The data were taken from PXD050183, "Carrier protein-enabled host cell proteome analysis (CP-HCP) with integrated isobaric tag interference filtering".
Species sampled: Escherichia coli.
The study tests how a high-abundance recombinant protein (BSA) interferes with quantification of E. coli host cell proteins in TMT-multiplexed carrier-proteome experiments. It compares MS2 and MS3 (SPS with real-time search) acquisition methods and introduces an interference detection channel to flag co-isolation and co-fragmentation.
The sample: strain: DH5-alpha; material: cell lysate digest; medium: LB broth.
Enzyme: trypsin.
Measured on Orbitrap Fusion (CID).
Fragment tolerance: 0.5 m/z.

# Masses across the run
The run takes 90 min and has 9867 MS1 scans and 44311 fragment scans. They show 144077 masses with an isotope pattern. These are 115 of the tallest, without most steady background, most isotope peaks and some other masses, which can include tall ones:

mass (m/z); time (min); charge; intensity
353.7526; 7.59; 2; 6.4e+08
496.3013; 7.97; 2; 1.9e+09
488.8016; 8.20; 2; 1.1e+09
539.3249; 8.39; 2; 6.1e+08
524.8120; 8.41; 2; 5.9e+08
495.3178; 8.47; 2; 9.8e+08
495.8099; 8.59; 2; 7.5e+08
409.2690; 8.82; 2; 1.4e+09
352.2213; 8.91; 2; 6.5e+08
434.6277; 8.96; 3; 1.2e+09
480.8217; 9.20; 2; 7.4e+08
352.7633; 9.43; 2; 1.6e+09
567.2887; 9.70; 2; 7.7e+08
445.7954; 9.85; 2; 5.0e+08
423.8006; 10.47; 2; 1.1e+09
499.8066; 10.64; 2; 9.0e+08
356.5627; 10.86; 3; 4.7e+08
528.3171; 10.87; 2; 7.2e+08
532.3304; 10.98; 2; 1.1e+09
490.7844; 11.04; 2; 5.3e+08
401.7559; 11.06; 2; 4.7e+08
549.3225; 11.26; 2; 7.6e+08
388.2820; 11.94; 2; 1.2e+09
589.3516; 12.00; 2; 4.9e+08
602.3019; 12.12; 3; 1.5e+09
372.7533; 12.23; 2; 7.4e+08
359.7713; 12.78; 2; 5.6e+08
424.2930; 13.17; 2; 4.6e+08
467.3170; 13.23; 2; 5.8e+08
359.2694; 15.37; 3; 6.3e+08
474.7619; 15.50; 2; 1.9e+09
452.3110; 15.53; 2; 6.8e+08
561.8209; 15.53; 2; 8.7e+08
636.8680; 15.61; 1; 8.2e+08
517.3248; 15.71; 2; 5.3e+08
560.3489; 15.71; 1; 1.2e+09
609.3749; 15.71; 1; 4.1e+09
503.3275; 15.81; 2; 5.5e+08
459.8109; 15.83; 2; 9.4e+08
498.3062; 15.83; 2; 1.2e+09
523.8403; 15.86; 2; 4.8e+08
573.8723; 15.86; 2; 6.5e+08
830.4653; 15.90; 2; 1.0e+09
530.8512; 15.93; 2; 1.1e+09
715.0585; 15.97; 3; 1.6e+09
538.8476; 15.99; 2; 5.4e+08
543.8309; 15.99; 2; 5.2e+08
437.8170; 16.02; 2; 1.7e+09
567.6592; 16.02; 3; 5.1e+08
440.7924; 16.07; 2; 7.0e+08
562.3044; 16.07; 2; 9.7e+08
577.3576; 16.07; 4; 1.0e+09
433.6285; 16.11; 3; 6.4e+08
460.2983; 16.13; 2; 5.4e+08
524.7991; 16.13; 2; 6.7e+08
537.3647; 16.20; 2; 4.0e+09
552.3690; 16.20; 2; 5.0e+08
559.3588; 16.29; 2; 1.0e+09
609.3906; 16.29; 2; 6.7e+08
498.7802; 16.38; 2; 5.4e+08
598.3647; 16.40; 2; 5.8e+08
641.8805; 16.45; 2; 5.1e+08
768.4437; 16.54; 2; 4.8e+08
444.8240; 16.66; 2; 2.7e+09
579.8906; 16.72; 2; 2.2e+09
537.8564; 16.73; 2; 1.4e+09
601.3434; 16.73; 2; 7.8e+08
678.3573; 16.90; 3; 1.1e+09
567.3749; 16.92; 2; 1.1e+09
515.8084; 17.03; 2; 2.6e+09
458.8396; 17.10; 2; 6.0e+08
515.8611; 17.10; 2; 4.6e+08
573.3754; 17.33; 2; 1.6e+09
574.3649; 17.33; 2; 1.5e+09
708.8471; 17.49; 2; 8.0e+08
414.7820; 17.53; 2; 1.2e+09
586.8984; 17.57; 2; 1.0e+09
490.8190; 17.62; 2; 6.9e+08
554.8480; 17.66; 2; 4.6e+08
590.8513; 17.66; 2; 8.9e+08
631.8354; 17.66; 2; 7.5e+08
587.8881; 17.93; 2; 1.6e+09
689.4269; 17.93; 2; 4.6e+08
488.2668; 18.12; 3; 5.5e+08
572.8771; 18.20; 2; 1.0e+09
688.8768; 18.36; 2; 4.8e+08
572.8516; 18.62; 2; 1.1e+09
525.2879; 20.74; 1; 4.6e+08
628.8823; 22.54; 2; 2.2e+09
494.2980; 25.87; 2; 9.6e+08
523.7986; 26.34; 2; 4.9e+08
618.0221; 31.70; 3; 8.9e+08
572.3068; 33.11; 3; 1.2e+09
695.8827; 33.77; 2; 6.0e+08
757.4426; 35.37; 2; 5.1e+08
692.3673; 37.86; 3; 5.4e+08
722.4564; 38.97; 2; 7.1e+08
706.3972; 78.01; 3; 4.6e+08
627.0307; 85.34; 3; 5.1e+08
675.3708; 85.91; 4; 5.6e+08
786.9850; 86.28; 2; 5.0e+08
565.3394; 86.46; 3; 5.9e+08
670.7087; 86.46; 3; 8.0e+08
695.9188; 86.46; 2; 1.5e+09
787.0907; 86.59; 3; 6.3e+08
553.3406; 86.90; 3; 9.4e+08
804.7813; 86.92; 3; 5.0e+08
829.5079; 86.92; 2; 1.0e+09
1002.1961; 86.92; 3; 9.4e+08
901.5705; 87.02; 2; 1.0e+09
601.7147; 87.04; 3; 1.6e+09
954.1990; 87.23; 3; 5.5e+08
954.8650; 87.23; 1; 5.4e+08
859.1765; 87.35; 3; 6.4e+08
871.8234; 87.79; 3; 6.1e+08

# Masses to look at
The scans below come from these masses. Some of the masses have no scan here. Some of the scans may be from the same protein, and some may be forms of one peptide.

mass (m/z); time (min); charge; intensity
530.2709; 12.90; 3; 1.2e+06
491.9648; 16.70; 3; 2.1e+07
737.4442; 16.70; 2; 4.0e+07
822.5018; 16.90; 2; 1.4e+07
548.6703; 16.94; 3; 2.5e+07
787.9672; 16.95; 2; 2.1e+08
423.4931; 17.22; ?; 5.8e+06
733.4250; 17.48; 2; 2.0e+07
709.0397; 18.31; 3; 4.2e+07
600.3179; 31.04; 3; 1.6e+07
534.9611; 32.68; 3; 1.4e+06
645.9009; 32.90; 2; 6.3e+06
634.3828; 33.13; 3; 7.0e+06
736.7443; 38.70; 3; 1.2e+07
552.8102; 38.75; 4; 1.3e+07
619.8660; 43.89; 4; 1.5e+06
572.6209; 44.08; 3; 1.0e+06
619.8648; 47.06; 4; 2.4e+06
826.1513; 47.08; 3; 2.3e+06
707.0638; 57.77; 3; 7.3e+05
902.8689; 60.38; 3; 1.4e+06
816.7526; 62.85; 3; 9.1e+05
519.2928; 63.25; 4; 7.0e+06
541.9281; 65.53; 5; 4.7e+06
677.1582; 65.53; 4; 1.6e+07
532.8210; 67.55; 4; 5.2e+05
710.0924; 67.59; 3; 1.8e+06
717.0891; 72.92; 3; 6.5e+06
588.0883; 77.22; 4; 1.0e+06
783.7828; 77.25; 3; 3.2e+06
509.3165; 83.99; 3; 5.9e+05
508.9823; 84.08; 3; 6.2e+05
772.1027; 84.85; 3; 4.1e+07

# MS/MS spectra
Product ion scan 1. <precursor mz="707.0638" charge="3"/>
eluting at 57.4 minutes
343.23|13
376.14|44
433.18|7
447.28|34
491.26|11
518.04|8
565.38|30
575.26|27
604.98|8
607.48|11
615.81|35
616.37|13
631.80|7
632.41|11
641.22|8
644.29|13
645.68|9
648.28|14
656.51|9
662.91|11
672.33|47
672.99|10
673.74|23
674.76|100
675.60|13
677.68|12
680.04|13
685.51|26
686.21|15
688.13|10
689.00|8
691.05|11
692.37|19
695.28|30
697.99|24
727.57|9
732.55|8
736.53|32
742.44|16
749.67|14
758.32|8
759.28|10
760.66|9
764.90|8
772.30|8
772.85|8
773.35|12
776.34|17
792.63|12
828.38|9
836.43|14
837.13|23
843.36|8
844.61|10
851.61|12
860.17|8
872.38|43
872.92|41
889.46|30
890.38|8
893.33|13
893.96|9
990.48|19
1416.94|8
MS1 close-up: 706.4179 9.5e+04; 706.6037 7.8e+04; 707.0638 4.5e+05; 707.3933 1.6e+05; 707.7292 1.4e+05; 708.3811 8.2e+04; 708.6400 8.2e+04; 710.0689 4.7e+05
Putative IDs:
  GYINSLGALTGGQALQQAK[+229.1629], confident
Source protein: Isocitrate lyase (aceA, P0A9G6)
Peak assignments:
| m/z | ion |
|---|---|
| 376.14 | y1 |
| 447.28 | y2 |
| 575.26 | y3 |
| 565.38 | y9++ |
| 615.81 | y10++ |
| 672.33 | y11++ |
| 736.53 | y13++ |
| 836.43 | y15++ |
| 893.33 | y16++ |
| 648.28 | b6 |
| 776.34 | b8 |
| 889.46 | b9 |
| 990.48 | b10 |
| 773.35 | b16++ |
| 837.13 | b17++ |
| 872.38 | b18++ |
| 758.32 | b8-H2O |
| 759.28 | b8-NH3 |
| 890.38 | b9 isotope |

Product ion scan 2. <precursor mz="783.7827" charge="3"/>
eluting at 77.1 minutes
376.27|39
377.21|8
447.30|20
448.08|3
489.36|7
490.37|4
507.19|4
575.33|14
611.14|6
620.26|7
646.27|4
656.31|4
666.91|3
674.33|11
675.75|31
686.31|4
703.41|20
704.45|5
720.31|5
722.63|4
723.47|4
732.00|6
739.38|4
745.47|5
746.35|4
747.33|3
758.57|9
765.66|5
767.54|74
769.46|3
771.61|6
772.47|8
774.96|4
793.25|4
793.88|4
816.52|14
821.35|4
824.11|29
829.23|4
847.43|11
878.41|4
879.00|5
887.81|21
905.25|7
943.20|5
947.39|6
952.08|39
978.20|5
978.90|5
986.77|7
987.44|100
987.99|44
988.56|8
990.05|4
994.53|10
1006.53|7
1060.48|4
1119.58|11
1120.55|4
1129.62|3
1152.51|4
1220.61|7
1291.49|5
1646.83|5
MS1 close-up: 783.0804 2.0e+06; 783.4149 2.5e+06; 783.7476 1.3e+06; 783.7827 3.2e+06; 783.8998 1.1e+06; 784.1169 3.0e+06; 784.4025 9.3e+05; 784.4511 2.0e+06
Against scan 1, the neutral mass is about 230.16 Da heavier. Recurring here: that scan's y1, y2 and y3. Shifted by that mass, divided by the ion's charge: scan 1's b6 to 878.41, b8 to 1006.53, b9 to 1119.58, b10 to 1220.61, b17++ to 952.08.
Putative IDs:
  [+229.1629]-GYIN[+0.9840]SLGALTGGQALQQAK[+229.1629], probable
Source protein: Isocitrate lyase (aceA, P0A9G6)
Peak assignments:
| m/z | ion |
|---|---|
| 376.27 | y1 |
| 447.30 | y2 |
| 575.33 | y3 |
| 703.41 | y4 |
| 816.52 | y5 |
| 1129.62 | y9 |
| 878.41 | b6 |
| 1006.53 | b8 |
| 1119.58 | b9 |
| 1220.61 | b10 |
| 732.00 | b13++ |
| 767.54 | b14++ |
| 1646.83 | b15 |
| 824.11 | b15++ |
| 887.81 | b16++ |
| 952.08 | b17++ |
| 987.44 | b18++ |
| 758.57 | b14-H2O++ |
| 879.00 | b16-H2O++ |
| 377.21 | y1 isotope |
| 704.45 | y4 isotope |
| 1120.55 | b9 isotope |

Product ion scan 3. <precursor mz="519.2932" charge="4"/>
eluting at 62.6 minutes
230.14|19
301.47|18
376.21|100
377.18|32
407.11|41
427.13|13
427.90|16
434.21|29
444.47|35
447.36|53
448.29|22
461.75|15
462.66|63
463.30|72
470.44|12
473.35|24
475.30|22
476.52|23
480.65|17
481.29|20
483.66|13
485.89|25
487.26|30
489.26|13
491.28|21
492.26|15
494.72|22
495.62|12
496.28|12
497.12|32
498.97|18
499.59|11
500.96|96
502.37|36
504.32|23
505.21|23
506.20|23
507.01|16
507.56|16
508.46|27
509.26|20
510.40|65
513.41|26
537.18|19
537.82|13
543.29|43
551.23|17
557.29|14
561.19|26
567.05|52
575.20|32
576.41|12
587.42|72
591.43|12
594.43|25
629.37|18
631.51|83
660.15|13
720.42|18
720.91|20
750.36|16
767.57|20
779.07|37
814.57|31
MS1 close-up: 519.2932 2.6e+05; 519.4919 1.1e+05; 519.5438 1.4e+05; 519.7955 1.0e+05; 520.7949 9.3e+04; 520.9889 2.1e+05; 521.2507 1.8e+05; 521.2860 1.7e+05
Putative IDs:
  [+229.1629]-GSVNPEC[+57.0215]TLAQLGAAK[+229.1629], confident
Source protein: Isocitrate lyase (aceA, P0A9G6)
Peak assignments:
| m/z | ion |
|---|---|
| 376.21 | y1 |
| 447.36 | y2 |
| 575.20 | y4 |
| 444.47 | y7++ |
| 500.96 | y8++ |
| 631.51 | y10++ |
| 473.35 | b3 |
| 587.42 | b4 |
| 537.82 | b8++ |
| 594.43 | b9++ |
| 750.36 | b12++ |
| 779.07 | b13++ |
| 814.57 | b14++ |
| 377.18 | y1 isotope |
| 448.29 | y2 isotope |

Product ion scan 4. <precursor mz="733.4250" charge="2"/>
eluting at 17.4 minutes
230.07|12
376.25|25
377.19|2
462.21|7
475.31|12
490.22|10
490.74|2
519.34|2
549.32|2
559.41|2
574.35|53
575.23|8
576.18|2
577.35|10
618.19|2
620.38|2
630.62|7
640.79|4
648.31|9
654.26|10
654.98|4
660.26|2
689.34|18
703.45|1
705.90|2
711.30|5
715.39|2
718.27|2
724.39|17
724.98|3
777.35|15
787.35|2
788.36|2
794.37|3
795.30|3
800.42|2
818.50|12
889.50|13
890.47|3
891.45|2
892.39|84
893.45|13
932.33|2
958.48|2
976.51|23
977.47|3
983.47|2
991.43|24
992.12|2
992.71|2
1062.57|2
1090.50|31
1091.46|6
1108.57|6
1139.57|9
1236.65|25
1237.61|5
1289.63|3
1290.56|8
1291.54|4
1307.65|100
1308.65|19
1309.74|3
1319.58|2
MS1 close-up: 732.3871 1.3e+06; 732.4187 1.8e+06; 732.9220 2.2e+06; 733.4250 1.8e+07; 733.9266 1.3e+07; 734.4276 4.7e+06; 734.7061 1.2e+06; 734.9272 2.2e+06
Putative IDs:
  [+229.1629]-PYSAEDVVK[+229.1629], confident
Source protein: Isocitrate lyase (aceA, P0A9G6)
Peak assignments:
| m/z | ion |
|---|---|
| 376.25 | y1 |
| 475.31 | y2 |
| 574.35 | y3 |
| 689.34 | y4 |
| 818.50 | y5 |
| 889.50 | y6 |
| 976.51 | y7 |
| 1139.57 | y8 |
| 490.22 | b2 |
| 577.35 | b3 |
| 648.31 | b4 |
| 777.35 | b5 |
| 892.39 | b6 |
| 991.43 | b7 |
| 1090.50 | b8 |
| 800.42 | y5-H2O |
| 958.48 | y7-H2O |
| 462.21 | a2 |
| 549.32 | a3 |
| 620.38 | a4 |
| 724.39 | precursor-H2O++ |
| 377.19 | y1 isotope |
| 575.23 | y3 isotope |
| 890.47 | y6 isotope |
| 893.45 | b6 isotope |
| 977.47 | y7 isotope |
| 1091.46 | b8 isotope |

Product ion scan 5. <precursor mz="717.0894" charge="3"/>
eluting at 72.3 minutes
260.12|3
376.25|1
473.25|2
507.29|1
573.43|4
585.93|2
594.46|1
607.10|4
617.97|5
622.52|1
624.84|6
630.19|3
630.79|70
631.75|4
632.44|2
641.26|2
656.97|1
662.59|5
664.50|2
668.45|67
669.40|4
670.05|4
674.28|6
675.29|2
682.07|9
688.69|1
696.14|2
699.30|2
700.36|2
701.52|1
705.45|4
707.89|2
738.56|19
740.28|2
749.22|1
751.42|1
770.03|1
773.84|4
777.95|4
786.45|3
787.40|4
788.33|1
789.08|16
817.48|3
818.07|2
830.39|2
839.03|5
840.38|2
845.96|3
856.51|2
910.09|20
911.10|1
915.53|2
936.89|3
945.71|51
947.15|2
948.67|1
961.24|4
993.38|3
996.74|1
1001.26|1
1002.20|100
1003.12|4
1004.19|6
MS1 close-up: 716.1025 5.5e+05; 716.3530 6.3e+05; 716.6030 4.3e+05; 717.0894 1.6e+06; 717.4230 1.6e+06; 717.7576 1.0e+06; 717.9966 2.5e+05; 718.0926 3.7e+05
Putative IDs:
  [+229.1629]-K[+229.1629]GYINSLGALTGGQALQ, confident
Source protein: Isocitrate lyase (aceA, P0A9G6)
Peak assignments:
| m/z | ion |
|---|---|
| 260.12 | y2 |
| 573.43 | y6 |
| 674.28 | y7 |
| 787.40 | y8 |
| 915.53 | y10 |
| 617.97 | b7++ |
| 682.07 | b9++ |
| 738.56 | b10++ |
| 789.08 | b11++ |
| 817.48 | b12++ |
| 845.96 | b13++ |
| 910.09 | b14++ |
| 945.71 | b15++ |
| 1002.20 | b16++ |
| 675.29 | y7 isotope |
| 788.33 | y8 isotope |

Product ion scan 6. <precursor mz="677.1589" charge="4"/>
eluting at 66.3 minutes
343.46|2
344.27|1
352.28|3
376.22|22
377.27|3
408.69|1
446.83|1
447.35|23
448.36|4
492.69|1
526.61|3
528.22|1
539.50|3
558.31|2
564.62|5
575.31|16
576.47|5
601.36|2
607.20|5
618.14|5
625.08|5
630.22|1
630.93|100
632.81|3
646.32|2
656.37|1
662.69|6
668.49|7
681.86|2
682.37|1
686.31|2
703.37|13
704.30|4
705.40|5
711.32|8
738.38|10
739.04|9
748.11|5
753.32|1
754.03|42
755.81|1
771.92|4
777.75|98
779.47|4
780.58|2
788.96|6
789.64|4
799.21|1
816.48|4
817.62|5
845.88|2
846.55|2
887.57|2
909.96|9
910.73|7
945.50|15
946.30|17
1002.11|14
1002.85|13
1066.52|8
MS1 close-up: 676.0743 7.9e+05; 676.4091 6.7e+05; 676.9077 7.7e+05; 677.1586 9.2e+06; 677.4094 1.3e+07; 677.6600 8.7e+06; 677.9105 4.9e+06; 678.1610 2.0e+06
Compared with scan 5, this peptide measures about 556.36 Da heavier. The peaks in common include that scan's b10++, b11++, b12++, b14++, b15++ and b16++. Shifted by that mass: scan 5's y2 to 816.48 (y5 here).
Putative IDs:
  [+229.1629]-K[+229.1629]GYINSLGALTGGQALQQAK[+229.1629], confident
Source protein: Isocitrate lyase (aceA, P0A9G6)
Peak assignments:
| m/z | ion |
|---|---|
| 376.22 | y1 |
| 447.35 | y2 |
| 575.31 | y3 |
| 703.37 | y4 |
| 352.28 | y4++ |
| 816.48 | y5 |
| 646.32 | b8++ |
| 738.38 | b10++ |
| 788.96 | b11++ |
| 817.62 | b12++ |
| 909.96 | b14++ |
| 945.50 | b15++ |
| 1002.11 | b16++ |
| 686.31 | y4-NH3 |
| 779.47 | a3 |
| 377.27 | y1 isotope |
| 448.36 | y2 isotope |
| 576.47 | y3 isotope |
| 704.30 | y4 isotope |

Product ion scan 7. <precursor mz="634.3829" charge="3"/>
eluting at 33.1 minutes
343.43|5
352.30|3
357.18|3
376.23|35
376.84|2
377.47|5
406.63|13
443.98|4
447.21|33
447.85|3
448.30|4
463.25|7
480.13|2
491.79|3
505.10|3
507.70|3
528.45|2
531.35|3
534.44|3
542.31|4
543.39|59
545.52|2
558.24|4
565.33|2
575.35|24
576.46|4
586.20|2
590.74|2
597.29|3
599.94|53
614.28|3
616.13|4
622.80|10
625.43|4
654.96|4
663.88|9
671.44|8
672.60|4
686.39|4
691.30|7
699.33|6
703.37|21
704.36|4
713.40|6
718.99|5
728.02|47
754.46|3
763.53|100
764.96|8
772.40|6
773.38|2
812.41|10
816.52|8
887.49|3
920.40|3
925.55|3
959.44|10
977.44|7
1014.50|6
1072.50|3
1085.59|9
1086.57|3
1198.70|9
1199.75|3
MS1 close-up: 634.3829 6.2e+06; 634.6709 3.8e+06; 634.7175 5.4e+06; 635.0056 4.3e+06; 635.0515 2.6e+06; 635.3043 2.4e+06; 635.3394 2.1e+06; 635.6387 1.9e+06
Against scan 1, this peptide measures about 218.04 Da lighter. Shared peaks include that scan's y1, y2, y3 and y9++. Shifted by that mass, divided by the ion's charge: scan 1's b9 to 671.44 (b5 here), b10 to 772.40 (b6 here), b17++ to 728.02 (b13++ here), b18++ to 763.53 (b14++ here).
Putative IDs:
  [+229.1629]-SLGALTGGQALQQAK[+229.1629], confident
Source protein: Isocitrate lyase (aceA, P0A9G6)
Peak assignments:
| m/z | ion |
|---|---|
| 376.23 | y1 |
| 447.21 | y2 |
| 575.35 | y3 |
| 703.37 | y4 |
| 816.52 | y5 |
| 887.49 | y6 |
| 1072.50 | y8 |
| 565.33 | y9++ |
| 671.44 | b5 |
| 772.40 | b6 |
| 1014.50 | b9 |
| 1085.59 | b10 |
| 543.39 | b10++ |
| 1198.70 | b11 |
| 599.94 | b11++ |
| 728.02 | b13++ |
| 763.53 | b14++ |
| 686.39 | y4-NH3 |
| 406.63 | b7-H2O++ or b7-NH3++ |
| 576.46 | y3 isotope |
| 704.36 | y4 isotope |
| 773.38 | b6 isotope |
| 1086.57 | b10 isotope |
| 1199.75 | b11 isotope |

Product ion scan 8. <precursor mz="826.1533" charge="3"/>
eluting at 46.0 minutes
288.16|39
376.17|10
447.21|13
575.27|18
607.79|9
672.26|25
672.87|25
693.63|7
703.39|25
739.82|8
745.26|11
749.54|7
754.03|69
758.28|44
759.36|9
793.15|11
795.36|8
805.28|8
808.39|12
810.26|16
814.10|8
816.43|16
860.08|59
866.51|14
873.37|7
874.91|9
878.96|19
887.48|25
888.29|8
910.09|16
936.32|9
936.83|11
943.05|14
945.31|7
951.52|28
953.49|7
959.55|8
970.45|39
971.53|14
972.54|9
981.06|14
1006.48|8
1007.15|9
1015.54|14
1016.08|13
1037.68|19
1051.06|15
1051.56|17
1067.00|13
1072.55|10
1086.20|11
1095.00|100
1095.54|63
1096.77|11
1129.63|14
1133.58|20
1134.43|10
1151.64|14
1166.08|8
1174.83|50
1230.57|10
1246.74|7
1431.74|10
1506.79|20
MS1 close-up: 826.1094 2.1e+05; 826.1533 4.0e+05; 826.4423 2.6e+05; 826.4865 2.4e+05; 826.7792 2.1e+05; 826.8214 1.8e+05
Against scan 6, the neutral mass is about 229.17 Da lighter. Recurring here: scan 6's y1, y2, y3, y4 and y5. Moved by the same mass, divided by the ion's charge: that scan's b14++ to 795.36.
Putative IDs:
  K[+229.1629]GYINSLGALTGGQALQQAK[+229.1629], confident
Source protein: Isocitrate lyase (aceA, P0A9G6)
Peak assignments:
| m/z | ion |
|---|---|
| 376.17 | y1 |
| 447.21 | y2 |
| 575.27 | y3 |
| 288.16 | y3++ |
| 703.39 | y4 |
| 816.43 | y5 |
| 887.48 | y6 |
| 1015.54 | y7 |
| 1072.55 | y8 |
| 1129.63 | y9 |
| 1230.57 | y10 |
| 672.26 | y11++ |
| 793.15 | y14++ |
| 805.28 | b5 |
| 1133.58 | b9 |
| 1246.74 | b10 |
| 795.36 | b14++ |
| 951.52 | b17++ |
| 1006.48 | b18-H2O++ |
| 878.96 | b16-NH3++ or b16-H2O++ |
| 1051.06 | b19++ or y19-H2O++ |
| 888.29 | y6 isotope |
| 1134.43 | b9 isotope |

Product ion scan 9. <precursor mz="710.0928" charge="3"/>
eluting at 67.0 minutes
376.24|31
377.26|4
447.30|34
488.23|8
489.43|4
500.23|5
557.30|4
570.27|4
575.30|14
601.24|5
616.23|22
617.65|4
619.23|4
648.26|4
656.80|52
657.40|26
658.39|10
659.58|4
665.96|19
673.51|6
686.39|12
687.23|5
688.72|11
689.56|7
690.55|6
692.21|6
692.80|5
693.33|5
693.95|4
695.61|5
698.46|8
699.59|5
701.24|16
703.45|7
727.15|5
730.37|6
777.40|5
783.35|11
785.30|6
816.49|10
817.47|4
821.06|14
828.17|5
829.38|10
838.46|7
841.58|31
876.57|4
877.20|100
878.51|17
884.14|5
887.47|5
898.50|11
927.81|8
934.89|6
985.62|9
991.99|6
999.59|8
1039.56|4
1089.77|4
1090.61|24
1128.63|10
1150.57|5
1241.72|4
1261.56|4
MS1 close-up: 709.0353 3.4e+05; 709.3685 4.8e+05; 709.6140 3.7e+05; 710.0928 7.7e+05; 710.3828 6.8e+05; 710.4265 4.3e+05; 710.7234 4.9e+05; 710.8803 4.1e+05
Against scan 1, the neutral mass is about 9.09 Da heavier. Recurring here: scan 1's y1, y2, y3 and y10++. Moved by the same mass, divided by the ion's charge: that scan's b6 to 657.40 (b4 here), b9 to 898.50 (b7 here), b10 to 999.59 (b8 here), b16++ to 777.40 (b14++ here), b17++ to 841.58 (b15++ here).
Putative IDs:
  [+229.1629]-INSLGALTGGQALQQAK[+229.1629], confident
Source protein: Isocitrate lyase (aceA, P0A9G6)
Peak assignments:
| m/z | ion |
|---|---|
| 376.24 | y1 |
| 447.30 | y2 |
| 575.30 | y3 |
| 703.45 | y4 |
| 816.49 | y5 |
| 887.47 | y6 |
| 616.23 | y10++ |
| 657.40 | b4 |
| 898.50 | b7 |
| 999.59 | b8 |
| 500.23 | b8++ |
| 1241.72 | b11 |
| 656.80 | b12++ |
| 777.40 | b14++ |
| 841.58 | b15++ |
| 877.20 | b16++ |
| 1039.56 | b9-NH3 |
| 686.39 | y4-NH3 or a5 |
| 377.26 | y1 isotope |
| 658.39 | b4 isotope |
| 817.47 | y5 isotope |

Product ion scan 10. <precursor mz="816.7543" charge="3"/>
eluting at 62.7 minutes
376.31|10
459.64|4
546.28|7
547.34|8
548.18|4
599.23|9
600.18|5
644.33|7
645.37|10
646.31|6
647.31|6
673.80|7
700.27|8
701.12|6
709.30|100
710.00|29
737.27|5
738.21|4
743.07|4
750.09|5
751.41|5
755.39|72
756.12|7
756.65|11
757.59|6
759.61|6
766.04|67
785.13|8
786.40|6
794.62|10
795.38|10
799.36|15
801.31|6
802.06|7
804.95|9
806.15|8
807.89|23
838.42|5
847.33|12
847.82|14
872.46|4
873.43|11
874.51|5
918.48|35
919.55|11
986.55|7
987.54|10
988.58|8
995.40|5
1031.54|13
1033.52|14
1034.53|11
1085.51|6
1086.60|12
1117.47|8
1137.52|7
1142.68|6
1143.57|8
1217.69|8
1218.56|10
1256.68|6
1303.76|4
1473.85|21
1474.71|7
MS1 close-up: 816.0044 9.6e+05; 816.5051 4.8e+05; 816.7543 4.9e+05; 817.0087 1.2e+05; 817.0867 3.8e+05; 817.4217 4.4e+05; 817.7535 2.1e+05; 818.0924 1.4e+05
Putative IDs:
  [+229.1629]-WSELDEQTQALYPQQNLR, probable
Source protein: Riboflavin biosynthesis protein RibD (ribD, P25539)
Peak assignments:
| m/z | ion |
|---|---|
| 755.39 | y6 |
| 918.48 | y7 |
| 1031.54 | y8 |
| 1117.47 | b7 |
| 1218.56 | b8 |
| 673.80 | b9++ |
| 709.30 | b10++ |
| 766.04 | b11++ |
| 847.82 | b12++ |
| 1137.52 | b17++ |
| 1085.51 | y9-NH3 |
| 838.42 | b12-H2O++ |
| 919.55 | y7 isotope |

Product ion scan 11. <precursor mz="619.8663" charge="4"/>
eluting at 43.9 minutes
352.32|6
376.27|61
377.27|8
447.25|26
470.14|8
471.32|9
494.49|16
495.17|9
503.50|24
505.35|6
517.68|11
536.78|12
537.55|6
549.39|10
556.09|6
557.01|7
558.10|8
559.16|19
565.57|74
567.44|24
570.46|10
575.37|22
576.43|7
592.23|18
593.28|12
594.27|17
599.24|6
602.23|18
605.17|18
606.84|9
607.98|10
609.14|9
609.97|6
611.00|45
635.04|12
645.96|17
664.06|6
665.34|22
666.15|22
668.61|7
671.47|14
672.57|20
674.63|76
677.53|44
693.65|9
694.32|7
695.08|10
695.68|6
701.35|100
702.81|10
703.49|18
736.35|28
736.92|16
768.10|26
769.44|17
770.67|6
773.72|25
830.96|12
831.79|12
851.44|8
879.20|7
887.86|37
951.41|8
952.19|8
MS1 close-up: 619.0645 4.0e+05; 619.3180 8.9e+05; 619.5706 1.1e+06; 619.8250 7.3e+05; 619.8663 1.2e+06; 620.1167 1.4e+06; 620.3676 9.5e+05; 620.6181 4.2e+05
Same neutral mass as scan 8, at another charge, but 2 min earlier. The peaks in common include scan 8's y1, y2, y3, y4 and y11++.
Putative IDs:
  K[+229.1629]GYINSLGALTGGQALQQAK[+229.1629], probable
  [+229.1629]-KGYINSLGALTGGQALQQAK[+229.1629], unlikely
Source protein: Isocitrate lyase (aceA, P0A9G6)
Peak assignments (first sequence):
| m/z | ion |
|---|---|
| 376.27 | y1 |
| 447.25 | y2 |
| 575.37 | y3 |
| 703.49 | y4 |
| 352.32 | y4++ |
| 565.57 | y9++ |
| 672.57 | y11++ |
| 736.35 | y13++ |
| 503.50 | b7++ |
| 567.44 | b9++ |
| 674.63 | b11++ |
| 702.81 | b12++ |
| 830.96 | b15++ |
| 887.86 | b16++ |
| 377.27 | y1 isotope |
| 576.43 | y3 isotope |

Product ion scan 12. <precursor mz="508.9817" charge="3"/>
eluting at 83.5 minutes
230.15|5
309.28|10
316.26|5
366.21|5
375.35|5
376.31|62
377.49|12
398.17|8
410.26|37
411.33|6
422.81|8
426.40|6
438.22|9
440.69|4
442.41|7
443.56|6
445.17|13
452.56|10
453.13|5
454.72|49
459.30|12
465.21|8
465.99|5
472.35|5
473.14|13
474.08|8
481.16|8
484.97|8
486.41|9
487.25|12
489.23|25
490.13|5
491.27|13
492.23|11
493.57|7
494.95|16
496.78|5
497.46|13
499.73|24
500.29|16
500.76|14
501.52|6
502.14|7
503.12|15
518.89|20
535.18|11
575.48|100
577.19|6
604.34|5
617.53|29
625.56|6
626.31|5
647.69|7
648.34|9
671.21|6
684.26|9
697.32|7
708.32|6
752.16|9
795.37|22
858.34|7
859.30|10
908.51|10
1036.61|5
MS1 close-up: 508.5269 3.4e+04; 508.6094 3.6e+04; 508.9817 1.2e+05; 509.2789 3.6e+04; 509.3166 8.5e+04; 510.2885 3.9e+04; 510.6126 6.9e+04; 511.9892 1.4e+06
Putative IDs:
  [+229.1629]-TGFPYIQLK[+229.1629], confident
Source protein: Riboflavin biosynthesis protein RibD (ribD, P25539)
Peak assignments:
| m/z | ion |
|---|---|
| 376.31 | y1 |
| 489.23 | y2 |
| 617.53 | y3 |
| 309.28 | y3++ |
| 535.18 | b3 |
| 795.37 | b5 |
| 398.17 | b5++ |
| 908.51 | b6 |
| 454.72 | b6++ |
| 1036.61 | b7 |
| 518.89 | b7++ |
| 575.48 | b8++ |
| 472.35 | y2-NH3 |
| 503.12 | precursor-H2O+++ |
| 377.49 | y1 isotope |
| 490.13 | y2 isotope |

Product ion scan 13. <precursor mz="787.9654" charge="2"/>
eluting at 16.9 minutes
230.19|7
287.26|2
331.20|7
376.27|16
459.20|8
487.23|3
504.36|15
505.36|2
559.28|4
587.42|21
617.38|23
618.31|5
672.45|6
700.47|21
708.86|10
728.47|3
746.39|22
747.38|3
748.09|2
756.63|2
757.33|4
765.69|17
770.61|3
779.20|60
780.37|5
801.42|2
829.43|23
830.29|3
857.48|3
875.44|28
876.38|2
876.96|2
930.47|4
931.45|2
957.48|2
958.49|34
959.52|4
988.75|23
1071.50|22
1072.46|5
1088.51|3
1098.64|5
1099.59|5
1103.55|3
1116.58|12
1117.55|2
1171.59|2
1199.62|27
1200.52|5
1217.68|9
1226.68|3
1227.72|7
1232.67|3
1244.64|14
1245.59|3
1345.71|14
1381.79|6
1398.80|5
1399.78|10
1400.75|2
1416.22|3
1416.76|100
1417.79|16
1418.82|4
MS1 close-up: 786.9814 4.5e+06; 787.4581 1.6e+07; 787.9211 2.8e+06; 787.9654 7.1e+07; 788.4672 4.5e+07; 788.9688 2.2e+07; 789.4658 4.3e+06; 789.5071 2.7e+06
Putative IDs:
  [+229.1629]-TQQIEELQK[+229.1629], confident
Source protein: Isocitrate lyase (aceA, P0A9G6)
Peak assignments:
| m/z | ion |
|---|---|
| 376.27 | y1 |
| 504.36 | y2 |
| 617.38 | y3 |
| 746.39 | y4 |
| 875.44 | y5 |
| 988.75 | y6 |
| 1116.58 | y7 |
| 1244.64 | y8 |
| 331.20 | b1 |
| 459.20 | b2 |
| 587.42 | b3 |
| 700.47 | b4 |
| 829.43 | b5 |
| 958.49 | b6 |
| 1071.50 | b7 |
| 1199.62 | b8 |
| 487.23 | y2-NH3 |
| 728.47 | y4-H2O |
| 857.48 | y5-H2O |
| 1098.64 | y7-H2O |
| 1099.59 | y7-NH3 |
| 1226.68 | y8-H2O |
| 1227.72 | y8-NH3 |
| 559.28 | a3 |
| 672.45 | a4 |
| 801.42 | a5 |
| 930.47 | a6 |
| 779.20 | precursor-H2O++ |
| 505.36 | y2 isotope |
| 618.31 | y3 isotope |
| 747.38 | y4 isotope |
| 830.29 | b5 isotope |
| 876.38 | y5 isotope |
| 959.52 | b6 isotope |
| 1072.46 | b7 isotope |
| 1117.55 | y7 isotope |
| 1200.52 | b8 isotope |
| 1245.59 | y8 isotope |

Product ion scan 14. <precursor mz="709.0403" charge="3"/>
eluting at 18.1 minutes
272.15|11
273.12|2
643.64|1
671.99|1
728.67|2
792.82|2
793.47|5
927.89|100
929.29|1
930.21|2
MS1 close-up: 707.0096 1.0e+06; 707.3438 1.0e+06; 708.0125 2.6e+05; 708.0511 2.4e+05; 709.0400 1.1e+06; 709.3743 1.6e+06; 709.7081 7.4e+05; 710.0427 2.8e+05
Putative IDs:
  [+229.1629]-RADQIQWSAGIEPGDPR, probable
Source protein: Isocitrate lyase (aceA, P0A9G6)
Peak assignments:
| m/z | ion |
|---|---|
| 272.15 | y2 |
| 792.82 | b12++ |
| 927.89 | b15++ |

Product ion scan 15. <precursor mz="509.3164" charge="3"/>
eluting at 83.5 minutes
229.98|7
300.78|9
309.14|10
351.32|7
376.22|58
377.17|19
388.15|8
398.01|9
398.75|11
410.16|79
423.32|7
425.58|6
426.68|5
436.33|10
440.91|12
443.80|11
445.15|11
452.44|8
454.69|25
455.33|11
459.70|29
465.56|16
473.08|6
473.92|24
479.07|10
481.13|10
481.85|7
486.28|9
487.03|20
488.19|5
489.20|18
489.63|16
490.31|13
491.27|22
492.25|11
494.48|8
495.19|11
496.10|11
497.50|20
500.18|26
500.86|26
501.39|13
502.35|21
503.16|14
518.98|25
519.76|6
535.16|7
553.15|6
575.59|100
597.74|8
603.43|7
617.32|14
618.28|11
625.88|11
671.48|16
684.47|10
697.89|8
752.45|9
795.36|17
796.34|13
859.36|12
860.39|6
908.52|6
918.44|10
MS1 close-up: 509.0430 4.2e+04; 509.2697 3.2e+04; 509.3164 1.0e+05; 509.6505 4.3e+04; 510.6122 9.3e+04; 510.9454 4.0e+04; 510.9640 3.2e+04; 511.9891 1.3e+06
Putative IDs:
  [+229.1629]-TGFPYIQLK[+229.1629] as its M+1 isotope, confident
Source protein: Riboflavin biosynthesis protein RibD (ribD, P25539)
Peak assignments:
| m/z | ion |
|---|---|
| 376.22 | y1 |
| 489.20 | y2 |
| 617.32 | y3 |
| 309.14 | y3++ |
| 597.74 | y8++ |
| 388.15 | b2 |
| 535.16 | b3 |
| 795.36 | b5 |
| 908.52 | b6 |
| 454.69 | b6++ |
| 518.98 | b7++ |
| 575.59 | b8++ |
| 377.17 | y1 isotope |

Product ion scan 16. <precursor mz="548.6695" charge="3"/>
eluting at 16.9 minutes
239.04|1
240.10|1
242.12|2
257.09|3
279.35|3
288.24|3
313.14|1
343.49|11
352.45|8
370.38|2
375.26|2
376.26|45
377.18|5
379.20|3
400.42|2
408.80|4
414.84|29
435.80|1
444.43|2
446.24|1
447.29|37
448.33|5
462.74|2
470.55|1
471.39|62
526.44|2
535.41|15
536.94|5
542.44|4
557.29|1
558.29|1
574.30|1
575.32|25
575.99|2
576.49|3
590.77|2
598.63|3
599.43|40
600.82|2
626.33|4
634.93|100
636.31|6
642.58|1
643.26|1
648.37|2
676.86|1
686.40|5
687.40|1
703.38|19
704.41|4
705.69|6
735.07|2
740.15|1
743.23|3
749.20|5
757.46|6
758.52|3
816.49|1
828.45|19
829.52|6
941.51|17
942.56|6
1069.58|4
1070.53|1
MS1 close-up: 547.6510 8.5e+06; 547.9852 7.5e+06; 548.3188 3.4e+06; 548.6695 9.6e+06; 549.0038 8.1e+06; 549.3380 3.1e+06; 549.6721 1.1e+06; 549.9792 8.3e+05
Against scan 7, the neutral mass is about 257.14 Da lighter. Shared peaks include that scan's y1, y2, y3 and y4. Shifted by that mass, divided by the ion's charge: that scan's b9 to 757.46 (b6 here), b10 to 828.45 (b7 here), b10++ to 414.84 (b7++ here), b11 to 941.51 (b8 here), b11++ to 471.39 (b8++ here).
Putative IDs:
  [+229.1629]-ALTGGQALQQAK[+229.1629], confident
Source protein: Isocitrate lyase (aceA, P0A9G6)
Peak assignments:
| m/z | ion |
|---|---|
| 376.26 | y1 |
| 447.29 | y2 |
| 575.32 | y3 |
| 288.24 | y3++ |
| 703.38 | y4 |
| 352.45 | y4++ |
| 408.80 | y5++ |
| 444.43 | y6++ |
| 536.94 | y8++ |
| 757.46 | b6 |
| 379.20 | b6++ |
| 828.45 | b7 |
| 414.84 | b7++ |
| 941.51 | b8 |
| 471.39 | b8++ |
| 1069.58 | b9 |
| 535.41 | b9++ |
| 599.43 | b10++ |
| 634.93 | b11++ |
| 686.40 | y4-NH3 |
| 377.18 | y1 isotope |
| 448.33 | y2 isotope |
| 687.40 | y4-NH3 isotope |
| 704.41 | y4 isotope |
| 758.52 | b6 isotope |
| 829.52 | b7 isotope |
| 942.56 | b8 isotope |
| 1070.53 | b9 isotope |

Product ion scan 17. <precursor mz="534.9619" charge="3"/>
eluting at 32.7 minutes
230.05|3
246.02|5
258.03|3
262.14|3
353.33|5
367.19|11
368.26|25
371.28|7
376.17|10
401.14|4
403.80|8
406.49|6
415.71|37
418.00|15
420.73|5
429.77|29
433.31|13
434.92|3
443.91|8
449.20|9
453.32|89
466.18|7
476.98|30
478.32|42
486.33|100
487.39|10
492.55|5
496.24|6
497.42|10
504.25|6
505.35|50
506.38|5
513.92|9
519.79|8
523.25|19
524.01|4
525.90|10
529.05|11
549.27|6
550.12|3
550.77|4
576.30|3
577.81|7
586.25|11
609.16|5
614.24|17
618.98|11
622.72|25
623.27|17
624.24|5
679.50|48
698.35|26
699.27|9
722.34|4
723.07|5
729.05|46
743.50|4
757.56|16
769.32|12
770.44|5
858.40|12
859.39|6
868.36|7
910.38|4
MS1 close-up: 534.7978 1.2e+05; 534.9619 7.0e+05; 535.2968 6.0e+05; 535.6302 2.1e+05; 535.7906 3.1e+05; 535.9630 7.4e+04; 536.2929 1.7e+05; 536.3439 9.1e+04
Putative IDs:
  [+229.1629]-HVGPDVC[+57.0215]LHLVGA, confident
Source protein: Riboflavin biosynthesis protein RibD (ribD, P25539)
Peak assignments:
| m/z | ion |
|---|---|
| 246.02 | y3 |
| 496.24 | y5 |
| 769.32 | y7 |
| 868.36 | y8 |
| 434.92 | y8++ |
| 618.98 | y12++ |
| 367.19 | b1 |
| 466.18 | b2 |
| 523.25 | b3 |
| 262.14 | b3++ |
| 368.26 | b5++ |
| 418.00 | b6++ |
| 622.72 | b9++ |
| 415.71 | b9+++ |
| 679.50 | b10++ |
| 453.32 | b10+++ |
| 729.05 | b11++ |
| 486.33 | b11+++ |
| 757.56 | b12++ |
| 478.32 | y5-H2O |
| 505.35 | b12+++ or b3-H2O |
| 529.05 | precursor-H2O+++ |
| 770.44 | y7 isotope |

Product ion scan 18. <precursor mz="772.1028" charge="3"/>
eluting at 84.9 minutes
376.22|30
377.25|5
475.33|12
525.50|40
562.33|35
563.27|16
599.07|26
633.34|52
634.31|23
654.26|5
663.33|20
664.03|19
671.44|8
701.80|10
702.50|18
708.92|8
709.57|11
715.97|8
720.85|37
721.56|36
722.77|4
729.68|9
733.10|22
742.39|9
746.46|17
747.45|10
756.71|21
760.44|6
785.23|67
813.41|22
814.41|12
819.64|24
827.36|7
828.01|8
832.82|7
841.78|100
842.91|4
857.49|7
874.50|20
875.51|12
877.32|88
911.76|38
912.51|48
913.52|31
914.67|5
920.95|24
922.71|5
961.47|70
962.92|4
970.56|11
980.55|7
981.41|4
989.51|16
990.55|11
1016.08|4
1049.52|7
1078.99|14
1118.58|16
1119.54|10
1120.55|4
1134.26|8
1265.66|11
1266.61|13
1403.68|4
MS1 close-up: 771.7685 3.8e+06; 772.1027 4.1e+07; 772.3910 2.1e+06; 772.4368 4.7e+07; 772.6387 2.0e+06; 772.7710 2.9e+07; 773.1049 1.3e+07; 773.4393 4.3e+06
Putative IDs:
  [+229.1629]-IEAGAAAVHFEDQLASVK[+229.1629], confident
Source protein: Isocitrate lyase (aceA, P0A9G6)
Peak assignments:
| m/z | ion |
|---|---|
| 376.22 | y1 |
| 475.33 | y2 |
| 562.33 | y3 |
| 633.34 | y4 |
| 746.46 | y5 |
| 874.50 | y6 |
| 989.51 | y7 |
| 1118.58 | y8 |
| 1265.66 | y9 |
| 701.80 | y10++ |
| 671.44 | b5 |
| 742.39 | b6 |
| 813.41 | b7 |
| 912.51 | b8 |
| 1049.52 | b9 |
| 525.50 | b9++ |
| 599.07 | b10++ |
| 663.33 | b11++ |
| 720.85 | b12++ |
| 785.23 | b13++ |
| 841.78 | b14++ |
| 877.32 | b15++ |
| 920.95 | b16++ |
| 857.49 | y6-NH3 |
| 961.47 | b17-H2O++ or b17-NH3++ |
| 377.25 | y1 isotope |
| 563.27 | y3 isotope |
| 634.31 | y4 isotope |
| 747.45 | y5 isotope |
| 814.41 | b7 isotope |
| 875.51 | y6 isotope |
| 913.52 | b8 isotope |
| 990.55 | y7 isotope |
| 1119.54 | y8 isotope |

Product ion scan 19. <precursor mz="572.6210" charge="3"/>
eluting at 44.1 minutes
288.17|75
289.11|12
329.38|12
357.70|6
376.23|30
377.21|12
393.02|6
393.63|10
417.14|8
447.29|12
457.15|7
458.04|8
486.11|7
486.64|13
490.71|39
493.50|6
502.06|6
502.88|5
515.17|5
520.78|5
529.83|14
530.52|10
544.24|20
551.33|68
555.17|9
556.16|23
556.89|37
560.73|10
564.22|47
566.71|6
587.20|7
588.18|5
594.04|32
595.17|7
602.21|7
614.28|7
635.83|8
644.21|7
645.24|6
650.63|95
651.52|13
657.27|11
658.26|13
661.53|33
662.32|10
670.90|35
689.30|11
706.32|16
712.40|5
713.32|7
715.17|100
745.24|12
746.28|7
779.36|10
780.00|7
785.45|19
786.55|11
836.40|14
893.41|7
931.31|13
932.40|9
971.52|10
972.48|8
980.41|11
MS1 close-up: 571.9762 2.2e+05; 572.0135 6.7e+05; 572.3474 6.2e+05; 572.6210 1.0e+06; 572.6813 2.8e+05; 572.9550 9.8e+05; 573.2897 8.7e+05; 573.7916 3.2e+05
Putative IDs:
  [+229.1629]-ADQIQWSAGIEPGD, probable
Source protein: Isocitrate lyase (aceA, P0A9G6)
Peak assignments:
| m/z | ion |
|---|---|
| 288.17 | y3 |
| 417.14 | y4 |
| 587.20 | y6 |
| 658.26 | y7 |
| 745.24 | y8 |
| 931.31 | y9 |
| 544.24 | b3 |
| 657.27 | b4 |
| 785.45 | b5 |
| 971.52 | b6 |
| 529.83 | b7++ |
| 594.04 | b9++ |
| 650.63 | b10++ |
| 715.17 | b11++ |
| 566.71 | precursor-H2O+++ |
| 746.28 | y8 isotope |
| 786.55 | b5 isotope |
| 932.40 | y9 isotope |
| 972.48 | b6 isotope |

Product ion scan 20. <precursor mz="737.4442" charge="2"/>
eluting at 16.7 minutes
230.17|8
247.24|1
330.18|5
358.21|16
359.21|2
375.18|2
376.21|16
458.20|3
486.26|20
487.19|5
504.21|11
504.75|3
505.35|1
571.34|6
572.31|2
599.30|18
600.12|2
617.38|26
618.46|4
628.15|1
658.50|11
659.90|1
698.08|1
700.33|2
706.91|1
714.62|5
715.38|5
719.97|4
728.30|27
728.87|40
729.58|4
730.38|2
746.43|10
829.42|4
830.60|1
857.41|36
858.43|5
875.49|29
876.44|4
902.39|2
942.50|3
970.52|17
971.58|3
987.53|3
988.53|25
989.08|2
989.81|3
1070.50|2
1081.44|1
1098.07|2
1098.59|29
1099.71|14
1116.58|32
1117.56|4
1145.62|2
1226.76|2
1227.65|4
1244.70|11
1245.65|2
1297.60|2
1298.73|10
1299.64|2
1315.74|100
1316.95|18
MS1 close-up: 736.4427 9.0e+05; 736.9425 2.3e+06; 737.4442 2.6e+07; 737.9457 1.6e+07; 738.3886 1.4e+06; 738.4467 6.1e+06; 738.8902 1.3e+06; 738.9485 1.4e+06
Relative to scan 13, this peptide measures about 101.04 Da lighter. The peaks in common include that scan's y1, y2, y3, y4, y5, y6 and y7. Moved by the same mass: scan 13's b2 to 358.21 (b1 here), b3 to 486.26 (b2 here), b4 to 599.30 (b3 here), b6 to 857.41 (b5 here), b7 to 970.52 (b6 here).
Putative IDs:
  [+229.1629]-QQIEELQK[+229.1629], confident
Source protein: Isocitrate lyase (aceA, P0A9G6)
Peak assignments:
| m/z | ion |
|---|---|
| 376.21 | y1 |
| 504.21 | y2 |
| 617.38 | y3 |
| 746.43 | y4 |
| 875.49 | y5 |
| 988.53 | y6 |
| 1116.58 | y7 |
| 358.21 | b1 |
| 486.26 | b2 |
| 599.30 | b3 |
| 857.41 | b5 |
| 970.52 | b6 |
| 1098.59 | b7 |
| 330.18 | a1 |
| 458.20 | a2 |
| 571.34 | a3 |
| 829.42 | a5 |
| 942.50 | a6 |
| 728.87 | precursor-H2O++ |
| 600.12 | b3 isotope |
| 618.46 | y3 isotope |
| 876.44 | y5 isotope |
| 1099.71 | b7 isotope |
| 1117.56 | y7 isotope |

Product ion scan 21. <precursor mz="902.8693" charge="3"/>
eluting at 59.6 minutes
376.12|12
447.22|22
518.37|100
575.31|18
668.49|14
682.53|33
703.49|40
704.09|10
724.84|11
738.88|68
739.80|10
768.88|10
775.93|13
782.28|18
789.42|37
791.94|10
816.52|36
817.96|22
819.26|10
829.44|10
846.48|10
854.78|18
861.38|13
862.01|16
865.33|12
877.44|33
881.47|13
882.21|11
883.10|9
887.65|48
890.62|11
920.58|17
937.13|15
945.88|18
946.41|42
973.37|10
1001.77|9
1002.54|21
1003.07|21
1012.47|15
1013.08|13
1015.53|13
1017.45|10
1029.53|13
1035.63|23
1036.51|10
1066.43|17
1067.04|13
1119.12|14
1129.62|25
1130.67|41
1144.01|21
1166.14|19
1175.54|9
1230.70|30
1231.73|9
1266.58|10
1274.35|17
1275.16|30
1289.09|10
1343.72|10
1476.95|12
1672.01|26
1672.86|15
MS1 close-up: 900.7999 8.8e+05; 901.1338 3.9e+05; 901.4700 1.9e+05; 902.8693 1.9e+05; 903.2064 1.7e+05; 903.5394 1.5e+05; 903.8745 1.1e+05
Compared with scan 6, the neutral mass is about 0.98 Da heavier. The peaks in common include scan 6's b11++, b12++, y2, y3, y4 and y5.
Putative IDs:
  [+229.1629]-K[+229.1629]GYIN[+0.9840]SLGALTGGQALQQAK[+229.1629], confident
Source protein: Isocitrate lyase (aceA, P0A9G6)
Peak assignments:
| m/z | ion |
|---|---|
| 447.22 | y2 |
| 575.31 | y3 |
| 703.49 | y4 |
| 816.52 | y5 |
| 887.65 | y6 |
| 1015.53 | y7 |
| 1129.62 | y9 |
| 1230.70 | y10 |
| 1343.72 | y11 |
| 1672.01 | y15 |
| 920.58 | b4 |
| 1035.63 | b5 |
| 518.37 | b5++ |
| 682.53 | b9++ |
| 1476.95 | b10 |
| 738.88 | b10++ |
| 789.42 | b11++ |
| 817.96 | b12++ |
| 846.48 | b13++ |
| 946.41 | b15++ |
| 1003.07 | b16++ |
| 1067.04 | b17++ |
| 1130.67 | b18++ |
| 1166.14 | b19++ |
| 937.13 | b15-H2O++ |
| 1036.51 | b5 isotope |
| 1231.73 | y10 isotope |
| 1672.86 | y15 isotope |

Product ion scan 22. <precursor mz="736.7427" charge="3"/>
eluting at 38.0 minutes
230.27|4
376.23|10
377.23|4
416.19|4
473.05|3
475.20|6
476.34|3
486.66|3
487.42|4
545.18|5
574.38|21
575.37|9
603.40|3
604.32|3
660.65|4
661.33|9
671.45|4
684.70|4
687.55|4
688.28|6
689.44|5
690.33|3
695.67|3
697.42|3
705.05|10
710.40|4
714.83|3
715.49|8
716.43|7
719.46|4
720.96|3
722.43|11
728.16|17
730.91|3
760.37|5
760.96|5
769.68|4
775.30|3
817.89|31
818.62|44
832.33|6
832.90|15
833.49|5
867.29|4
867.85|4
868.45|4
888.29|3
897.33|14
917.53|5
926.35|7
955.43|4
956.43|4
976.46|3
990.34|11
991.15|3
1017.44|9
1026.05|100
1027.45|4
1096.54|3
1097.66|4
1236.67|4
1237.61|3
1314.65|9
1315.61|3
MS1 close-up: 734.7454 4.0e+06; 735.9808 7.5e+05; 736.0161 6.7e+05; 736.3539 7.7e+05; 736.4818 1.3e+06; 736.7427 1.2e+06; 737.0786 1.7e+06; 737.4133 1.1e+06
Relative to scan 4, this peptide measures about 742.37 Da heavier. Recurring here: that scan's y1, y2, y3, y5 and y7.
Putative IDs:
  [+229.1629]-WEGITRPYSAEDVVK[+229.1629], confident
Source protein: Isocitrate lyase (aceA, P0A9G6)
Peak assignments:
| m/z | ion |
|---|---|
| 376.23 | y1 |
| 475.20 | y2 |
| 574.38 | y3 |
| 818.62 | y5 |
| 976.46 | y7 |
| 1236.67 | y9 |
| 832.90 | y13++ |
| 897.33 | y14++ |
| 416.19 | b1 |
| 545.18 | b2 |
| 715.49 | b4 |
| 760.37 | b11++ |
| 817.89 | b12++ |
| 671.45 | y4-H2O |
| 575.37 | y3 isotope |
| 1237.61 | y9 isotope |

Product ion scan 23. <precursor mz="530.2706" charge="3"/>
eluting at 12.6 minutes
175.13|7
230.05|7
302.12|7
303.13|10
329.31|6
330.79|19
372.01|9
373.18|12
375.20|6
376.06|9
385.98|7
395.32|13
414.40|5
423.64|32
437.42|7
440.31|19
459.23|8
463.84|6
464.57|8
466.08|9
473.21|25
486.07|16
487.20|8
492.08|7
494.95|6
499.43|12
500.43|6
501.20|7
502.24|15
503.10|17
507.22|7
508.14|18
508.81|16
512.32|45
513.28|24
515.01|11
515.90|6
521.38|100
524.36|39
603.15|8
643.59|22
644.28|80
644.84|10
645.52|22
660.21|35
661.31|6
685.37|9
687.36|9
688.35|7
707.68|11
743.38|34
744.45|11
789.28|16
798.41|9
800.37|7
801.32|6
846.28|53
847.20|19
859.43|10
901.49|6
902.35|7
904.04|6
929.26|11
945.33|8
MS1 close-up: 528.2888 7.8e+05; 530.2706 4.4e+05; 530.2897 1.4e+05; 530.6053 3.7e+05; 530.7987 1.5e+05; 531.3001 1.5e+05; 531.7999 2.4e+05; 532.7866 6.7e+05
Putative IDs:
  [+229.1629]-DGEIVGEGYHQR, confident
Source protein: Riboflavin biosynthesis protein RibD (ribD, P25539)
Peak assignments:
| m/z | ion |
|---|---|
| 175.13 | y1 |
| 303.13 | y2 |
| 440.31 | y3 |
| 603.15 | y4 |
| 302.12 | y4++ |
| 660.21 | y5 |
| 330.79 | y5++ |
| 789.28 | y6 |
| 395.32 | y6++ |
| 846.28 | y7 |
| 423.64 | y7++ |
| 945.33 | y8 |
| 473.21 | y8++ |
| 644.28 | b4 |
| 743.38 | b5 |
| 800.37 | b6 |
| 707.68 | b11++ |
| 524.36 | precursor-H2O+++ |
| 661.31 | y5 isotope |
| 744.45 | b5 isotope |
| 847.20 | y7 isotope |

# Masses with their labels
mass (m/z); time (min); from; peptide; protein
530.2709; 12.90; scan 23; [+229.1629]-DGEIVGEGYHQR; ribD
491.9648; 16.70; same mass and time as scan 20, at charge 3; [+229.1629]-QQIEELQK[+229.1629]; aceA
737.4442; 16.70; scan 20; [+229.1629]-QQIEELQK[+229.1629]; aceA
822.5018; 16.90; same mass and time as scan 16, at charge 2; [+229.1629]-ALTGGQALQQAK[+229.1629]; aceA
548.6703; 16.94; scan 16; [+229.1629]-ALTGGQALQQAK[+229.1629]; aceA
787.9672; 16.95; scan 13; [+229.1629]-TQQIEELQK[+229.1629]; aceA
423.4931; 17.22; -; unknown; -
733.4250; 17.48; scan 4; [+229.1629]-PYSAEDVVK[+229.1629]; aceA
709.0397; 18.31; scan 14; [+229.1629]-RADQIQWSAGIEPGDPR; aceA
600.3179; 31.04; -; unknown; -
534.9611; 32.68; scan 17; [+229.1629]-HVGPDVC[+57.0215]LHLVGA; ribD
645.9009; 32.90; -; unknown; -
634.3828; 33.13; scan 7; [+229.1629]-SLGALTGGQALQQAK[+229.1629]; aceA
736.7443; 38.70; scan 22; [+229.1629]-WEGITRPYSAEDVVK[+229.1629]; aceA
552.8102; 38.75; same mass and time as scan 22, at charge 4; [+229.1629]-WEGITRPYSAEDVVK[+229.1629]; aceA
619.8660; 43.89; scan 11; K[+229.1629]GYINSLGALTGGQALQQAK[+229.1629] (site uncertain); aceA
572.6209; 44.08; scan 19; [+229.1629]-ADQIQWSAGIEPGD; aceA
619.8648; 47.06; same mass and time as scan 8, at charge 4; K[+229.1629]GYINSLGALTGGQALQQAK[+229.1629]; aceA
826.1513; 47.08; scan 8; K[+229.1629]GYINSLGALTGGQALQQAK[+229.1629]; aceA
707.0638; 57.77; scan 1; GYINSLGALTGGQALQQAK[+229.1629]; aceA
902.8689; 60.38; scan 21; [+229.1629]-K[+229.1629]GYIN[+0.9840]SLGALTGGQALQQAK[+229.1629]; aceA
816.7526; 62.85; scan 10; [+229.1629]-WSELDEQTQALYPQQNLR; ribD
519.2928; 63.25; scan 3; [+229.1629]-GSVNPEC[+57.0215]TLAQLGAAK[+229.1629]; aceA
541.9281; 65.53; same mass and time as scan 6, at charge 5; [+229.1629]-K[+229.1629]GYINSLGALTGGQALQQAK[+229.1629]; aceA
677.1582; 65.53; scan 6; [+229.1629]-K[+229.1629]GYINSLGALTGGQALQQAK[+229.1629]; aceA
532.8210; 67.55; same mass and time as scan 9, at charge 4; [+229.1629]-INSLGALTGGQALQQAK[+229.1629]; aceA
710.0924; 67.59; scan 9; [+229.1629]-INSLGALTGGQALQQAK[+229.1629]; aceA
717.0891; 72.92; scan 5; [+229.1629]-K[+229.1629]GYINSLGALTGGQALQ; aceA
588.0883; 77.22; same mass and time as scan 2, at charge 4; [+229.1629]-GYIN[+0.9840]SLGALTGGQALQQAK[+229.1629]; aceA
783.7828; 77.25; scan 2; [+229.1629]-GYIN[+0.9840]SLGALTGGQALQQAK[+229.1629]; aceA
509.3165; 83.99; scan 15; [+229.1629]-TGFPYIQLK[+229.1629] as its M+1 isotope; ribD
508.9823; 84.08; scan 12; [+229.1629]-TGFPYIQLK[+229.1629]; ribD
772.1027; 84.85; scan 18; [+229.1629]-IEAGAAAVHFEDQLASVK[+229.1629]; aceA

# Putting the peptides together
- Scans 1, 2, 3, 4, 5, 6, 7, 8, 9, 11, 13, 14, 16, 18, 19, 20, 21 and 22: 14 peptides of Isocitrate lyase (aceA, P0A9G6). These scans cover residues 5-13, 20-34, 37-52, 63-82, 130-146 and 176-193 of its 434 residues.
- Scans 10, 12, 15, 17 and 23: 4 peptides of Riboflavin biosynthesis protein RibD (ribD, P25539). These scans cover residues 34-45, 144-152, 208-225 and 355-367 of its 367 residues.